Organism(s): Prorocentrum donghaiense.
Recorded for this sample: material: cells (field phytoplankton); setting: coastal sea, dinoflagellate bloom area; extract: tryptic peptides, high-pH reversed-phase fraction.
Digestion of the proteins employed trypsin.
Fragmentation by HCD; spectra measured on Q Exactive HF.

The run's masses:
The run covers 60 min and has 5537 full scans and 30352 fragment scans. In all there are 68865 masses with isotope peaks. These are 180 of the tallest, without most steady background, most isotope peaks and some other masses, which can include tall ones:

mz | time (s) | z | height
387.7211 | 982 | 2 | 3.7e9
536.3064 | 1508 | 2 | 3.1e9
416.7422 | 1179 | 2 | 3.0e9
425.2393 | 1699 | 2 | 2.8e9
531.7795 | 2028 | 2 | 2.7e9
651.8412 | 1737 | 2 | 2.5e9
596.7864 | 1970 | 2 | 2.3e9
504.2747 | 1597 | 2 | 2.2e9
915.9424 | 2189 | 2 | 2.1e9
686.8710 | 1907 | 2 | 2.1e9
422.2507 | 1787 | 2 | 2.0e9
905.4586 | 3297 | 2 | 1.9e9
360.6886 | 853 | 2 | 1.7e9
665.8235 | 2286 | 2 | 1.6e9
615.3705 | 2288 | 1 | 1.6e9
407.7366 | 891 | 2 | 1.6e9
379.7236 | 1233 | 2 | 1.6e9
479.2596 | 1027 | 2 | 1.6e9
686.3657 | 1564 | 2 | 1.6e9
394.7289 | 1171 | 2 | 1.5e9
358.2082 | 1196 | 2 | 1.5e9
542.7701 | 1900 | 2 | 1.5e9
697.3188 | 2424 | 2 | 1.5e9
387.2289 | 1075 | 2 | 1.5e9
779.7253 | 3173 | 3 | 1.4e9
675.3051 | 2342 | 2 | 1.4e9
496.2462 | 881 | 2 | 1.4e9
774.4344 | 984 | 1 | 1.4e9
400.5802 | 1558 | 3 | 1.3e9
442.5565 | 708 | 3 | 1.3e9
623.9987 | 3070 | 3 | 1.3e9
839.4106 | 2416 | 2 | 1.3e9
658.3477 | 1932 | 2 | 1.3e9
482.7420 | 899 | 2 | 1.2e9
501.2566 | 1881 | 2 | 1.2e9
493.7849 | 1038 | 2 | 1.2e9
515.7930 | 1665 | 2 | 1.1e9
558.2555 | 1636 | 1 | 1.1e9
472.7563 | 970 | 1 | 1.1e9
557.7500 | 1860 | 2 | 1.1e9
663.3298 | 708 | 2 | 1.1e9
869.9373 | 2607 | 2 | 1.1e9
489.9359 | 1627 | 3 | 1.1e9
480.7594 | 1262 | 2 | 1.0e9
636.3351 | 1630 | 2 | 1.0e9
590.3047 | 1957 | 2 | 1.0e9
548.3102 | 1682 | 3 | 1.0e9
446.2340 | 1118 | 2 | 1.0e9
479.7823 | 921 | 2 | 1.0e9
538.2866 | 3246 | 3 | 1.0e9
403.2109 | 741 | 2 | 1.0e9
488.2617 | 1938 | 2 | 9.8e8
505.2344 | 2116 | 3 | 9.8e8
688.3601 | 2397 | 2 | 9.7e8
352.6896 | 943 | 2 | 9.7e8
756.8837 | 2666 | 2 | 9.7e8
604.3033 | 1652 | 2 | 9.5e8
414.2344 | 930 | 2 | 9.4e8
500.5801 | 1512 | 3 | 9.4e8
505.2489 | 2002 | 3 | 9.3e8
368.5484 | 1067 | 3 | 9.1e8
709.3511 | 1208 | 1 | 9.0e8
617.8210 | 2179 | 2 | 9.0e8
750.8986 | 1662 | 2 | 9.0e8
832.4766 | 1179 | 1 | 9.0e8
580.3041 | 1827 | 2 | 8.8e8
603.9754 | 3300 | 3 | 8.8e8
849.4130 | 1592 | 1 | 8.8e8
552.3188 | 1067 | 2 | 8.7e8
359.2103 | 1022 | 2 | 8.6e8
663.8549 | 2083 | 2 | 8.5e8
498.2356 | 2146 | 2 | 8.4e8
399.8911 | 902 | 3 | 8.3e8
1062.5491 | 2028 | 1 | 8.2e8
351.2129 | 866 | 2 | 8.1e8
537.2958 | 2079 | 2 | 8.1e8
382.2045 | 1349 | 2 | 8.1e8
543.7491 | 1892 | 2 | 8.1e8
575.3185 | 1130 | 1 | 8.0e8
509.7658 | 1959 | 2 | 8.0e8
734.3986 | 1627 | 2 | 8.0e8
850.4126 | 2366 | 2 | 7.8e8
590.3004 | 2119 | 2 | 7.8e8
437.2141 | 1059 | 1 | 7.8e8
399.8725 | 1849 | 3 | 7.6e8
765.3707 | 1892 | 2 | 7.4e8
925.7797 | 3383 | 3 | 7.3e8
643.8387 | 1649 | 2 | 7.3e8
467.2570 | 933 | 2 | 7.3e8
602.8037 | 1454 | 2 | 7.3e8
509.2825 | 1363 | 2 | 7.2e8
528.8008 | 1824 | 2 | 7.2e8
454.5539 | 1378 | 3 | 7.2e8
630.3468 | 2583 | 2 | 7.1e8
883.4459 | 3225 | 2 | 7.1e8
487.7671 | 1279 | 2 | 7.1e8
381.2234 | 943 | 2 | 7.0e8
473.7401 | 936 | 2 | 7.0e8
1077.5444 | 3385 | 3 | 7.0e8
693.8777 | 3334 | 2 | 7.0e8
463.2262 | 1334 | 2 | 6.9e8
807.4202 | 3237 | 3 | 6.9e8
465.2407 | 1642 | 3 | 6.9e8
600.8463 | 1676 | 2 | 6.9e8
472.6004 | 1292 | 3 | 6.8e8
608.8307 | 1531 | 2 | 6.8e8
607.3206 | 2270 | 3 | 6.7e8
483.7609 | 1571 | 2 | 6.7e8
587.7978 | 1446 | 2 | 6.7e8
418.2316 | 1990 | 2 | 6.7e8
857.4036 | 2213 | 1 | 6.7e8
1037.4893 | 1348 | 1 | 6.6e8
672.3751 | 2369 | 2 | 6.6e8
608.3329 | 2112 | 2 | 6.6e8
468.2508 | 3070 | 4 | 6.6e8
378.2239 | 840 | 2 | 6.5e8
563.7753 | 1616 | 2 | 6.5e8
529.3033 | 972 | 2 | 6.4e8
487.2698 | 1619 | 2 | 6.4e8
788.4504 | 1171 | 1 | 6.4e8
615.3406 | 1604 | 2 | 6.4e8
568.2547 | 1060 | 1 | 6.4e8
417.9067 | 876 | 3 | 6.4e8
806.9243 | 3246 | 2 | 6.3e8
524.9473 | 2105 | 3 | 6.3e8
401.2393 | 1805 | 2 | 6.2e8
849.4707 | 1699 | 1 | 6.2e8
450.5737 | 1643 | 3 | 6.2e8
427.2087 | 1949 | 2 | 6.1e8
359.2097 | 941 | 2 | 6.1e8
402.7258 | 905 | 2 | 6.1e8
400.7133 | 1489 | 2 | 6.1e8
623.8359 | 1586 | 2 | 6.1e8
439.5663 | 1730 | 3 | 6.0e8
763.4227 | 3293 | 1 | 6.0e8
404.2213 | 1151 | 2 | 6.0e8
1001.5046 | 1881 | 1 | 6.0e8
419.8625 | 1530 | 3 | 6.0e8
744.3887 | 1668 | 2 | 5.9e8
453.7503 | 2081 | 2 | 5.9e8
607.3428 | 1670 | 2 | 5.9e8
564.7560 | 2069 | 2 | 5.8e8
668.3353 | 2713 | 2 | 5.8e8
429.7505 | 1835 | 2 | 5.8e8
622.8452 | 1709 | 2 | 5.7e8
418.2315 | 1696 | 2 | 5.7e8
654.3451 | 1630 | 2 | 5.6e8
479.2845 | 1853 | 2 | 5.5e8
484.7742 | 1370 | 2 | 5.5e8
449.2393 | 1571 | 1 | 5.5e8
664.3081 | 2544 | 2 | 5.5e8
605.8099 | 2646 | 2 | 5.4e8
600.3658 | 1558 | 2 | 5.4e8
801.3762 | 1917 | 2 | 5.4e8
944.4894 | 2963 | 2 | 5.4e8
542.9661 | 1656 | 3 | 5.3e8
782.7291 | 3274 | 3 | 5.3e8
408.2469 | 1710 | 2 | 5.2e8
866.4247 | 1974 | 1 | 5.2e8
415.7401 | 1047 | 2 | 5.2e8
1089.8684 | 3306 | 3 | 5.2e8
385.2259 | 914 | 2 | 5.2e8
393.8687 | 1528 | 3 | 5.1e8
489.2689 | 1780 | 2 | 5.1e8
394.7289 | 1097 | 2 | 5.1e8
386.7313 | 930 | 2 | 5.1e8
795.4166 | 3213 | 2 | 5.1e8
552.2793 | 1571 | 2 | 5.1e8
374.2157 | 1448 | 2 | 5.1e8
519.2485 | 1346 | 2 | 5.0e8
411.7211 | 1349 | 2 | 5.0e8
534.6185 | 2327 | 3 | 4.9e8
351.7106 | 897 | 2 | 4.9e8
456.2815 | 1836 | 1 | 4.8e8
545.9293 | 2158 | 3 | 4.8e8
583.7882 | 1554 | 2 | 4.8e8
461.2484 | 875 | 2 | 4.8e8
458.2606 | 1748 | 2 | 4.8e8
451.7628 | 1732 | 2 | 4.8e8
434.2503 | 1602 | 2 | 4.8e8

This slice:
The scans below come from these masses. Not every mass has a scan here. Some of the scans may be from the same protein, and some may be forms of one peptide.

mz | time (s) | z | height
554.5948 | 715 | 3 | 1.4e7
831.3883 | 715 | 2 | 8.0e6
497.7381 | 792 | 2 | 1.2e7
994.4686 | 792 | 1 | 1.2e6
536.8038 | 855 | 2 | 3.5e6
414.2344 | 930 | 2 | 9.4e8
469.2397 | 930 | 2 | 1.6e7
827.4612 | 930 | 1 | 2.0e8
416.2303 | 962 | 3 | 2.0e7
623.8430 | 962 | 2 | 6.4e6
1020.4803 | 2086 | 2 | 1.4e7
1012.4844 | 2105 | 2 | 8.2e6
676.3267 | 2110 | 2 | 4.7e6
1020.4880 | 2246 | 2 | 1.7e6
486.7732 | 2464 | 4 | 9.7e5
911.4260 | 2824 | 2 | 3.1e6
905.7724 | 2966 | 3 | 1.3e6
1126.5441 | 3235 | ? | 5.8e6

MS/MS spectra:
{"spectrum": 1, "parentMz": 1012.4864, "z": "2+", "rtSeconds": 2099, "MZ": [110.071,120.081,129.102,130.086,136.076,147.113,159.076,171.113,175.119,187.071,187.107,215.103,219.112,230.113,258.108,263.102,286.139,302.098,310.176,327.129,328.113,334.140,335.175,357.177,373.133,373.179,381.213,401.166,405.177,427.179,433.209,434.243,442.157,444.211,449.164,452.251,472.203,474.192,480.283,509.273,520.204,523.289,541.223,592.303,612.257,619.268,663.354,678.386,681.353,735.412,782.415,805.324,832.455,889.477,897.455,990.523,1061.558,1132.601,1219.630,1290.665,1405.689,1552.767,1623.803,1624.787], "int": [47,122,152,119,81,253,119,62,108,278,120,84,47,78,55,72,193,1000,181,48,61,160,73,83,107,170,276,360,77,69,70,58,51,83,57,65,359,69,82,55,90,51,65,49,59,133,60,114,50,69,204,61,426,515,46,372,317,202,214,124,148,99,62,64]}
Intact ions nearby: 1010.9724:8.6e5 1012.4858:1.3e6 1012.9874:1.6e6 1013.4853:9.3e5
Shortlist:
#1 DADVAFDASAATGPGPAVTYK | 99%
Assigned peaks: imm(F) 120.081; y1-H2O 129.102; y1-NH3 130.086; imm(Y) 136.076; y1 147.113; a2 159.076; int(VA) 171.113; b2 187.071; int(DV-CO) 187.107; int(DV) 215.103; int(AF) 219.112; int(ASA) 230.113; int(FD) 263.102; int(ADV) 286.139; b3 302.098; y2 310.176; int(AFD) 334.140; int(ADVA) 357.177; b4 401.166; int(AFDA) 405.177; int(DVAF) 433.209; a5 444.211; b5 472.203; int(PGPAVT) 523.289; b6 619.268; y6 678.386; y8 832.455; y9 889.477; y10 990.523; y11 1061.558; y12 1132.601; y13 1219.630; y14 1290.665; y15 1405.689; y16 1552.767; y17 1623.803

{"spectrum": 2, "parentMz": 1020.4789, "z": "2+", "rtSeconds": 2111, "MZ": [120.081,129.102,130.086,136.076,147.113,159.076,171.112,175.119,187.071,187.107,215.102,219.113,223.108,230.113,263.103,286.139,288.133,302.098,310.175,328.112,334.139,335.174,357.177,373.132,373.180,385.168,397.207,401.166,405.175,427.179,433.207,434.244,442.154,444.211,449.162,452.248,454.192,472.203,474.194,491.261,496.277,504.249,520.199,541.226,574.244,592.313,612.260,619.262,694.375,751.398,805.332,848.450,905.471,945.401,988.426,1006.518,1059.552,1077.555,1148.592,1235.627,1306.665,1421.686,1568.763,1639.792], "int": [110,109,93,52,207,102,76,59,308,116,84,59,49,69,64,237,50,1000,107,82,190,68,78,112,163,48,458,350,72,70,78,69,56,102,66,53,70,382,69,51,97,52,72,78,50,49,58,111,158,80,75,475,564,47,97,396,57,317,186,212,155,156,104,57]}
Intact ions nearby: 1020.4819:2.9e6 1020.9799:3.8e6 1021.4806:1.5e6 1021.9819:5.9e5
Against scan 1, this peptide measures about 15.98 Da heavier. Recurring here: scan 1's b2, b3, b4, b5, y1 and y2. Moved by the same mass: that scan's y6 to 694.375, y8 to 848.450, y9 to 905.471, y10 to 1006.518, y11 to 1077.555.
Shortlist:
#1 DADVAFDASAATGPGP[+15.9949]AVTYK | 70%
Assigned peaks: imm(F) 120.081; y1-H2O 129.102; y1-NH3 130.086; imm(Y) 136.076; y1 147.113; a2 159.076; int(VA) 171.112; b2 187.071; int(DV-CO) 187.107; int(DV) 215.102; int(AF) 219.113; int(ASA) 230.113; int(FD) 263.103; int(ADV) 286.139; b3 302.098; y2 310.175; int(AFD) 334.139; int(ADVA) 357.177; b4 401.166; int(AFDA) 405.175; int(DVAF) 433.207; a5 444.211; b5-H2O 454.192; b5 472.203; y6 694.375; y7 751.398; b8 805.332; y8 848.450; y9 905.471; b10-H2O 945.401; y10 1006.518; y11-H2O 1059.552; y11 1077.555; y12 1148.592; y13 1235.627; y14 1306.665; y15 1421.686; y16 1568.763; y17 1639.792

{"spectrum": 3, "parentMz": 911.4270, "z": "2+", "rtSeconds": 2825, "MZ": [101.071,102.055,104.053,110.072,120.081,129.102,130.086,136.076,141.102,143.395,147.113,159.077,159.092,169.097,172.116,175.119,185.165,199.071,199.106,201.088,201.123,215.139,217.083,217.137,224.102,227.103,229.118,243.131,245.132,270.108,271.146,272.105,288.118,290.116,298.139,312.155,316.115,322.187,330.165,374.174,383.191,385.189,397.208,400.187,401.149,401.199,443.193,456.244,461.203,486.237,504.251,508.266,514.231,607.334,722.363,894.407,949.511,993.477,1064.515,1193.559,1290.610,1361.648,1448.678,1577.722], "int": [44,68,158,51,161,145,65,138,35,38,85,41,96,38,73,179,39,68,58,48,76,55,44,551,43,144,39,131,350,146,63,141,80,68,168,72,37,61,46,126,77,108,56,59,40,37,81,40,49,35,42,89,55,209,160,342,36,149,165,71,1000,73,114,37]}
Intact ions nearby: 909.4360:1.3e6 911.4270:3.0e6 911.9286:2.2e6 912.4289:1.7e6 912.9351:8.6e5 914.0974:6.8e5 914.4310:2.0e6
Shortlist:
#1 MLESAPEAVGDDVWFR | 99%
Assigned peaks: imm(E) 102.055; imm(M) 104.053; imm(F) 120.081; int(AP-CO) 141.102; int(SA) 159.077; imm(W) 159.092; int(AP) 169.097; y1 175.119; int(ES-H2O) 199.071; int(PE-CO) 199.106; int(EA) 201.088; int(ES) 217.083; a2 217.137; int(PE) 227.103; b2 245.132; int(ESA-H2O) 270.108; int(ESA) 288.118; int(APE) 298.139; int(LES-H2O) 312.155; y2 322.187; int(LES) 330.165; b3 374.174; int(PEAV) 397.208; int(LESA) 401.199; b4-H2O 443.193; b4 461.203; y3 508.266; b5-H2O 514.231; y4 607.334; y5 722.363; y7 894.407; y8 993.477; y9 1064.515; y10 1193.559; y11 1290.610; y12 1361.648; y13 1448.678; y14 1577.722

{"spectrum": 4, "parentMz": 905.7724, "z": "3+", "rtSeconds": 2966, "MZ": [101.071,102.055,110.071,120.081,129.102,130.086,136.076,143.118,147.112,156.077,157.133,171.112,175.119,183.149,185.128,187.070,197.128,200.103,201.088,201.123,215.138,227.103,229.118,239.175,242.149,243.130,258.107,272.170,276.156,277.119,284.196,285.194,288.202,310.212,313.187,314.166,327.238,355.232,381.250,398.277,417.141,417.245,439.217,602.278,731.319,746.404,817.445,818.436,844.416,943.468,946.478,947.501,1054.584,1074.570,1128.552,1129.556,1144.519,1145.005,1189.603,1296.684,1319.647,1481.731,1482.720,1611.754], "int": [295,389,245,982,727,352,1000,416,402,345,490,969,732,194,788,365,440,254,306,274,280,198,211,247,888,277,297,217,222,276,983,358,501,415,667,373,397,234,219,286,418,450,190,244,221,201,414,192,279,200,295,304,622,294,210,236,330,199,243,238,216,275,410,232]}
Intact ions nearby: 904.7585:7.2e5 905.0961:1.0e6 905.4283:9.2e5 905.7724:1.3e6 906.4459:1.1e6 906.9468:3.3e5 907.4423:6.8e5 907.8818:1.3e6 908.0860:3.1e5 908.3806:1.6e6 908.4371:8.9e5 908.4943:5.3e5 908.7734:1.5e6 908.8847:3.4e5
Shortlist:
#1 LGLAAGEMMDLEYEDKEATLDELR selected as M+3 | 90%
Assigned peaks: imm(E) 102.055; imm(Y) 136.076; a2 143.118; b2 171.112; y1 175.119; int(AAG) 200.103; int(GLA) 242.149; int(AGE) 258.107; b3 284.196; y2 288.202; int(GLAA) 313.187; a4 327.238; b4 355.232; y3 417.245; y6 746.404; y7 817.445; y8 946.478; y9 1074.570; y10 1189.603

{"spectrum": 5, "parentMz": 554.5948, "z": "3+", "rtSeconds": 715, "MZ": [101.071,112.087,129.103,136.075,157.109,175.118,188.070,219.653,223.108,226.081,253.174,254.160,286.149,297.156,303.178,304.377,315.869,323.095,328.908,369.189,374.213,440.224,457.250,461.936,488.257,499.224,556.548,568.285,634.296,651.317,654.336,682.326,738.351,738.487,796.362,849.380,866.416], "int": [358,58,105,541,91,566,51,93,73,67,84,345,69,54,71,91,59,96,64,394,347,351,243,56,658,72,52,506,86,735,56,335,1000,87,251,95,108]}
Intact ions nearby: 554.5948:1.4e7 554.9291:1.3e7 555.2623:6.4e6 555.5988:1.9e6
Shortlist:
#1 RPDAQNNQSYNAQR | 99%
Assigned peaks: imm(Q) 101.071; imm(R-NH3) 112.087; imm(Y) 136.075; y1-H2O 157.109; y1 175.118; b2 254.160; y2-NH3 286.149; y2 303.178; b3 369.189; y3 374.213; b4 440.224; y4 488.257; b5 568.285; y5-NH3 634.296; y5 651.317; b6 682.326; y6 738.351; b7 796.362; y7-NH3 849.380; y7 866.416

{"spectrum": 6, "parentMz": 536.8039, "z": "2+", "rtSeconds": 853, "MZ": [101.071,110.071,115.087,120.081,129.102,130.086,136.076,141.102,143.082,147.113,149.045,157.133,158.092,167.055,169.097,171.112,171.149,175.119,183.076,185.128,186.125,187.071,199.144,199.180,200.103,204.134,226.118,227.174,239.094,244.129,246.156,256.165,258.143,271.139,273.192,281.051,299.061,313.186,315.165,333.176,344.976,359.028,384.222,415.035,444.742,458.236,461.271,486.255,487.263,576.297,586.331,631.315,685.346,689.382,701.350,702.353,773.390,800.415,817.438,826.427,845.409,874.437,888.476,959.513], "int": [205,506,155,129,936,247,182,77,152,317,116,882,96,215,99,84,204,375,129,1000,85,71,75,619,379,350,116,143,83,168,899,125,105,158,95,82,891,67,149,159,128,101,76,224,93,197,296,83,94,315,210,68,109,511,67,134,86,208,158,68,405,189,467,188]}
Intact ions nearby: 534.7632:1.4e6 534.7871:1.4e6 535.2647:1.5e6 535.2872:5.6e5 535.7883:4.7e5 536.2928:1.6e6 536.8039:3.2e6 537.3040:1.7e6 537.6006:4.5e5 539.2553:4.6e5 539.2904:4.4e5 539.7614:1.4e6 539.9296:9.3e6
Shortlist: none found

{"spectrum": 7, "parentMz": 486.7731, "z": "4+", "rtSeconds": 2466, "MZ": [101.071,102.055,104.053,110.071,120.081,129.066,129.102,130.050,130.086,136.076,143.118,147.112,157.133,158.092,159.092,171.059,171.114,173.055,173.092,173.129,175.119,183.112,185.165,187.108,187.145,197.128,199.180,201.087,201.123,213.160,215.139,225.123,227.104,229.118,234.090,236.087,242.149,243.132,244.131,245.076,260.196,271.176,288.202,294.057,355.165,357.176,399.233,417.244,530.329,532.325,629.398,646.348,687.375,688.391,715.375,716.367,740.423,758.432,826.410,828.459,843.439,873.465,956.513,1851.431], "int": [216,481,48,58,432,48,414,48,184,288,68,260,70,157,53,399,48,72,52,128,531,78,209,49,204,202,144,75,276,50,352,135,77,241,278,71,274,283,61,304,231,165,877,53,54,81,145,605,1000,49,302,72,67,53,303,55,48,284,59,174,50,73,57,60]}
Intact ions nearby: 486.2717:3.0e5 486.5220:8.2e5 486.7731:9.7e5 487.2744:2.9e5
Shortlist: none found

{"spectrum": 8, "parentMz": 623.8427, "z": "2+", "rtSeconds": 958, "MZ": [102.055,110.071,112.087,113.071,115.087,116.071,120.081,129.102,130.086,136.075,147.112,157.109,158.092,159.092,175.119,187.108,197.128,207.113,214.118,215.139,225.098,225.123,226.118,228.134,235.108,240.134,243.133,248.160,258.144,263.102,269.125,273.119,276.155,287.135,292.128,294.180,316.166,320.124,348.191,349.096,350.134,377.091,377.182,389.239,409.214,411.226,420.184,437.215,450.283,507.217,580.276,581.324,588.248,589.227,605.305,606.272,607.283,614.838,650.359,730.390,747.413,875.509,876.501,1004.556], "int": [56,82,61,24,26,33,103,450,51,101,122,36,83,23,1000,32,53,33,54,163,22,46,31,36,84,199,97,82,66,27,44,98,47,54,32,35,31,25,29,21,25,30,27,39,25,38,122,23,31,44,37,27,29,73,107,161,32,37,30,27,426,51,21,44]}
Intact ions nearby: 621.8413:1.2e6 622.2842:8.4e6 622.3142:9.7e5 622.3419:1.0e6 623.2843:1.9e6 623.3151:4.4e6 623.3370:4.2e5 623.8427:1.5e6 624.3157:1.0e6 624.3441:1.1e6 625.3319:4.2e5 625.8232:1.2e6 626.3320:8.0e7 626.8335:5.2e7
Shortlist:
#1 ELEKPAEFKR | 99%
Assigned peaks: a1 102.055; imm(R-NH3) 112.087; imm(F) 120.081; y1-H2O 157.109; y1-NH3 158.092; y1 175.119; a2 215.139; b2-H2O 225.123; int(EK-H2O) 240.134; b2 243.133; int(EK) 258.144; y3 450.283; precursor-H2O++ 614.838; y5 650.359; y6-NH3 730.390; y6 747.413; y7 875.509; y8 1004.556

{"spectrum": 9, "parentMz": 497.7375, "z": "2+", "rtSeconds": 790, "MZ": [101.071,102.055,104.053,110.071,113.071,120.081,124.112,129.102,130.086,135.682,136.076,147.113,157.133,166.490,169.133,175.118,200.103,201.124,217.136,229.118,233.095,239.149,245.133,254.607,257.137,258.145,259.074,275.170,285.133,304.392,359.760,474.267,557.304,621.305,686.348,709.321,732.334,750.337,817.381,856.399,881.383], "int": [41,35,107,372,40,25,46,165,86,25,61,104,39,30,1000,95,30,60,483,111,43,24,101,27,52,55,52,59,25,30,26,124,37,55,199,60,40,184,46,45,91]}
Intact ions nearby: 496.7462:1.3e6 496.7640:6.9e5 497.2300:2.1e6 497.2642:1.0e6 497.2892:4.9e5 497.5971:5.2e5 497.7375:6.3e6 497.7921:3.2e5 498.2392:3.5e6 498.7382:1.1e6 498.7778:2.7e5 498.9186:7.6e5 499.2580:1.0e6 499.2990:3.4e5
Shortlist:
#1 LMEM[+15.9949]AQQK | 99%
Assigned peaks: imm(Q) 101.071; imm(E) 102.055; imm(M) 104.053; y1-H2O 129.102; y1-NH3 130.086; y1 147.113; a2 217.136; b2 245.133; y2-NH3 258.145; y2 275.170; y4 474.267; y5-CH4SO 557.304; y5 621.305; y6-CH4SO 686.348; y6-H2O 732.334; y6 750.337; y7 881.383

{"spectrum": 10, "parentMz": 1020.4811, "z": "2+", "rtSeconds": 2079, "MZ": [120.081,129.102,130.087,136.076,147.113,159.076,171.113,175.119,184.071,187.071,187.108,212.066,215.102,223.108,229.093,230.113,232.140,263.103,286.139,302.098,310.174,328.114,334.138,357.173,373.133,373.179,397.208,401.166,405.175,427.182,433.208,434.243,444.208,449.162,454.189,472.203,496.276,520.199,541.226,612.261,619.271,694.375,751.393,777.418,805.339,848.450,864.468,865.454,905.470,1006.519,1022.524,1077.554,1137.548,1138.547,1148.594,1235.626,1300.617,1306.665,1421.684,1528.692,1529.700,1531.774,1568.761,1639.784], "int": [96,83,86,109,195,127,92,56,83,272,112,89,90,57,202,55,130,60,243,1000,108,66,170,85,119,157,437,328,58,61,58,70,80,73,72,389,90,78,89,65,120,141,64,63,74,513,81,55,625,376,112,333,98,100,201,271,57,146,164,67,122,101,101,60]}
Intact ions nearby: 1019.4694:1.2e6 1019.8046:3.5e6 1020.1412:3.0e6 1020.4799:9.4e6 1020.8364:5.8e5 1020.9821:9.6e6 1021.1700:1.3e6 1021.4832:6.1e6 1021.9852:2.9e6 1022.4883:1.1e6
Compared with scan 1, the neutral mass is about 15.99 Da heavier. Shared peaks include scan 1's b2, b3, b4, b5, b6, y1 and y2. Shifted by that mass: scan 1's y6 to 694.375, y8 to 848.450, y9 to 905.470, y10 to 1006.519, y11 to 1077.554.
Shortlist:
#1 DADVAFDASAATGPGP[+15.9949]AVTYK | 70%
Assigned peaks: imm(F) 120.081; y1-H2O 129.102; y1-NH3 130.087; imm(Y) 136.076; y1 147.113; a2 159.076; int(VA) 171.113; b2 187.071; int(DV-CO) 187.108; int(DV) 215.102; int(ASA) 230.113; int(FD) 263.103; int(ADV) 286.139; b3 302.098; y2 310.174; int(AFD) 334.138; int(ADVA) 357.173; b4 401.166; int(AFDA) 405.175; int(DVAF) 433.208; a5 444.208; b5-H2O 454.189; b5 472.203; b6 619.271; y6 694.375; y7 751.393; b8 805.339; y8 848.450; y9 905.470; y10 1006.519; y11 1077.554; y12 1148.594; y13 1235.626; y14 1306.665; y15 1421.684; y16 1568.761; y17 1639.784

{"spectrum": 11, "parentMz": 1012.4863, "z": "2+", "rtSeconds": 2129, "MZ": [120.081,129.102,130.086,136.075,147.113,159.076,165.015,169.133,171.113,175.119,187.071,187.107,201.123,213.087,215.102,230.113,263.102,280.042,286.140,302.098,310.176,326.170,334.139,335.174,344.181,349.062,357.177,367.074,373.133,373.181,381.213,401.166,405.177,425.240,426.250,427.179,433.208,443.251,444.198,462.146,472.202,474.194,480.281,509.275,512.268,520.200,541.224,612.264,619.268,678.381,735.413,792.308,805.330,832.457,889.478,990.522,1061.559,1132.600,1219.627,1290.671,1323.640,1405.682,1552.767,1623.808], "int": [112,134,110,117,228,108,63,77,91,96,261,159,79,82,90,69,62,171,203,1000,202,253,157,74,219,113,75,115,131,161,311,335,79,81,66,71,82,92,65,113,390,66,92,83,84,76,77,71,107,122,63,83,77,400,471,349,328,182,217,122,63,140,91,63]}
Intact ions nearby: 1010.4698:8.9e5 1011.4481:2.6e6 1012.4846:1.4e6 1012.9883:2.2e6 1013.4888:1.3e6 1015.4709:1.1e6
The same precursor as scan 1. Recurring here: scan 1's y10, y11, y12, y13, y14, y15, y16 and y17.
Shortlist:
#1 DADVAFDASAATGPGPAVTYK | 99%
Assigned peaks: imm(F) 120.081; y1-H2O 129.102; y1-NH3 130.086; imm(Y) 136.075; y1 147.113; a2 159.076; int(VA) 171.113; b2 187.071; int(DV-CO) 187.107; int(VT) 201.123; int(DV) 215.102; int(ASA) 230.113; int(FD) 263.102; int(ADV) 286.140; b3 302.098; y2 310.176; int(AFD) 334.139; int(ADVA) 357.177; b4 401.166; int(AFDA) 405.177; int(DVAF) 433.208; b5 472.202; b6 619.268; y6 678.381; b8 805.330; y8 832.457; y9 889.478; y10 990.522; y11 1061.559; y12 1132.600; y13 1219.627; y14 1290.671; y15 1405.682; y16 1552.767; y17 1623.808

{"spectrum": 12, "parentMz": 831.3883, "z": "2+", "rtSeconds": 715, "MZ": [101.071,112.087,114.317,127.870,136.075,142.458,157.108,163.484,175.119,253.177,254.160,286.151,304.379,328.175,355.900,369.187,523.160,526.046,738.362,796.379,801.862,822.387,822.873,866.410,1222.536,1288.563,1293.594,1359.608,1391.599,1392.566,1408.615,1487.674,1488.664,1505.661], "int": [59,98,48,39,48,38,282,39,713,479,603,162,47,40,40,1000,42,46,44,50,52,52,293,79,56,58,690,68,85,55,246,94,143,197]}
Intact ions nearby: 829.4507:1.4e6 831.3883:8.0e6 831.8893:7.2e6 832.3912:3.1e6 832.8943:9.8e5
Same neutral mass as scan 5, in a different charge state and at about the same time. The peaks in common include that scan's b2, b3, b7, y1, y6 and y7.
Shortlist:
#1 RPDAQNNQSYNAQR | 99%
Assigned peaks: imm(Q) 101.071; imm(R-NH3) 112.087; imm(Y) 136.075; y1-H2O 157.108; y1 175.119; b2 254.160; y2-NH3 286.151; b3 369.187; y6 738.362; b7 796.379; precursor-H2O++ 822.387; precursor-NH3++ 822.873; y7 866.410; y10 1222.536; b11 1288.563; y11 1293.594; b12 1359.608; y12-NH3 1391.599; y12 1408.615; b13 1487.674; y13-NH3 1488.664; y13 1505.661

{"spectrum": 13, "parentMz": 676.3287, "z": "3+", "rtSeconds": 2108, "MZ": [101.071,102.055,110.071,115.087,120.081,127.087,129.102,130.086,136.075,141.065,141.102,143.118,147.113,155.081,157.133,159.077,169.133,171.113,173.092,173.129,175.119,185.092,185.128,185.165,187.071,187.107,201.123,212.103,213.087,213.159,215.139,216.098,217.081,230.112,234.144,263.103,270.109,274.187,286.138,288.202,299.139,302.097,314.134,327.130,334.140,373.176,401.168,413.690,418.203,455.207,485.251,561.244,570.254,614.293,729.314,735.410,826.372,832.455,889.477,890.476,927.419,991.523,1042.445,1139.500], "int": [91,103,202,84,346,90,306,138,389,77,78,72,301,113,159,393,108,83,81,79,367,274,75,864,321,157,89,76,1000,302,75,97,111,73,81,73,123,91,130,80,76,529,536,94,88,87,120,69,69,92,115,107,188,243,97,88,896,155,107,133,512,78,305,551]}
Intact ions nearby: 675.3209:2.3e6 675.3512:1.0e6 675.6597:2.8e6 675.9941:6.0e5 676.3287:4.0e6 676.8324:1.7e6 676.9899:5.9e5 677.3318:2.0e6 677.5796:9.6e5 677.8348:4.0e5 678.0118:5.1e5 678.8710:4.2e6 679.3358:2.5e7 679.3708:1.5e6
Shortlist:
#1 DADVAFDASAATGPGPAVTYK selected as M+3 | 90%
Assigned peaks: imm(F) 120.081; y1-H2O 129.102; y1-NH3 130.086; imm(Y) 136.075; y1 147.113; a2 159.077; b2 187.071; int(GPG) 212.103; int(ASA) 230.112; int(ADV) 286.138; b3 302.097; int(AFD) 334.140; b4 401.168; y7 735.410; y8 832.455; y9 889.477; y9 isotope 890.476

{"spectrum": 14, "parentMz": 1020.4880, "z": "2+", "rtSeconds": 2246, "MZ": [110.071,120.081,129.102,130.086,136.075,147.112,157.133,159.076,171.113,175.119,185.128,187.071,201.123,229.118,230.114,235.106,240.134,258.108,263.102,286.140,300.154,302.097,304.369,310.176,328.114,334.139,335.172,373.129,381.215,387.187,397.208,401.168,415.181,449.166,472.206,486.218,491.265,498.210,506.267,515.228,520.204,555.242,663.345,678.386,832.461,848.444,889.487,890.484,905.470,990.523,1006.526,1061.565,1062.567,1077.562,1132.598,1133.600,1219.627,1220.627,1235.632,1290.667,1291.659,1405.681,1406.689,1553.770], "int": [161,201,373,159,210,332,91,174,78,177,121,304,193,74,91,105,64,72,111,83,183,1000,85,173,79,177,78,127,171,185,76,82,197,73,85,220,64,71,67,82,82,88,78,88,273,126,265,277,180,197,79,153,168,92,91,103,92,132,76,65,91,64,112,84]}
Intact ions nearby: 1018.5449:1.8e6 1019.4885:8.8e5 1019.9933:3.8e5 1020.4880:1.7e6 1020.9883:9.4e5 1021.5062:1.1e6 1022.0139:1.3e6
Shortlist: unassigned

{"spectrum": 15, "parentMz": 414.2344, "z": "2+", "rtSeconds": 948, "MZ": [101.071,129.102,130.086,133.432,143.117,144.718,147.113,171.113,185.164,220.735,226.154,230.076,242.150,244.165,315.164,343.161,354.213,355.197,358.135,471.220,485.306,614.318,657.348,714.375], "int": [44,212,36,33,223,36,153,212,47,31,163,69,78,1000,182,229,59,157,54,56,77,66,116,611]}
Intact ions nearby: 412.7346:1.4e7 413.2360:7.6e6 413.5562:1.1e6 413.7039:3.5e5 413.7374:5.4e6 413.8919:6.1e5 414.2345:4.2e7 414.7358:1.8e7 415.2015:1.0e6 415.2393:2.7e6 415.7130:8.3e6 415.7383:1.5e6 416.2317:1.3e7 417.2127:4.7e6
Shortlist:
#1 LGGDIQPK | 98%
Assigned peaks: imm(Q) 101.071; y1-H2O 129.102; y1-NH3 130.086; a2 143.117; y1 147.113; b2 171.113; y2-H2O 226.154; int(GGD) 230.076; int(IQ) 242.150; y2 244.165; a4 315.164; b4 343.161; y3-H2O 354.213; y3-NH3 355.197; y4 485.306; y6 657.348; y7 714.375

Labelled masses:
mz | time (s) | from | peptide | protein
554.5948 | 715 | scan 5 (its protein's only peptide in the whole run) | RPDAQNNQSYNAQR | 25S rRNA (uridine-N(3))-methyltransferase BMT5-like domain-containing protein (A0ABN9X7D0) (rests on one peptide)
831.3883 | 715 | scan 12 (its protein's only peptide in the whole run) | RPDAQNNQSYNAQR | 25S rRNA (uridine-N(3))-methyltransferase BMT5-like domain-containing protein (A0ABN9X7D0) (rests on one peptide)
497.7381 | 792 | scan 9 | LMEM[+15.9949]AQQK | 60S ribosomal protein L7a (A0ABN9SXP3)
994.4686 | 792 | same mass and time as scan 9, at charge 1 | LMEM[+15.9949]AQQK | 60S ribosomal protein L7a (A0ABN9SXP3)
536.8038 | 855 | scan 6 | unknown | -
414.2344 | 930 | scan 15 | LGGDIQPK | 60S ribosomal protein L7a (A0ABN9SXP3)
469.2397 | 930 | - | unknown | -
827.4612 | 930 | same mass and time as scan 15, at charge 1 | LGGDIQPK | 60S ribosomal protein L7a (A0ABN9SXP3)
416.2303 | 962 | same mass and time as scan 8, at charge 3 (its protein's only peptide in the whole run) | ELEKPAEFKR | UDP-glucuronate decarboxylase (A0ABN9XNA1) (rests on one peptide)
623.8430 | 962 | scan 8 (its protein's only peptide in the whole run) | ELEKPAEFKR | UDP-glucuronate decarboxylase (A0ABN9XNA1) (rests on one peptide)
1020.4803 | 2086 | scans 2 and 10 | DADVAFDASAATGPGP[+15.9949]AVTYK (uncertain) | a variant or close relative of Peptidylprolyl isomerase (A0ABN9PFQ0), if the peptide is right
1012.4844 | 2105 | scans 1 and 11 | DADVAFDASAATGPGPAVTYK | a variant or close relative of Peptidylprolyl isomerase (A0ABN9PFQ0)
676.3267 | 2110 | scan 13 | DADVAFDASAATGPGPAVTYK selected as M+3 | a variant or close relative of Peptidylprolyl isomerase (A0ABN9PFQ0)
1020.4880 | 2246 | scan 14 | unknown | -
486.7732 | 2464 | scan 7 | unknown | -
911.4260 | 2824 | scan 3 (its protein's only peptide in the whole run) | MLESAPEAVGDDVWFR | Clathrin/coatomer adaptor adaptin-like N-terminal domain-containing protein (A0ABN9VN53) (rests on one peptide)
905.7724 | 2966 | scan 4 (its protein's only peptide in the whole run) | LGLAAGEMMDLEYEDKEATLDELR selected as M+3 | Tubulin--tyrosine ligase-like protein 9 (A0ABN9T1Y5) (rests on one peptide)
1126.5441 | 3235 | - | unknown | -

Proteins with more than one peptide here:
- Scans 9 and 15: 2 peptides of 60S ribosomal protein L7a (PCOR1329_LOCUS33567, A0ABN9SXP3, Prorocentrum cordatum). These scans cover residues 37-44 and 110-117 of its 289 residues.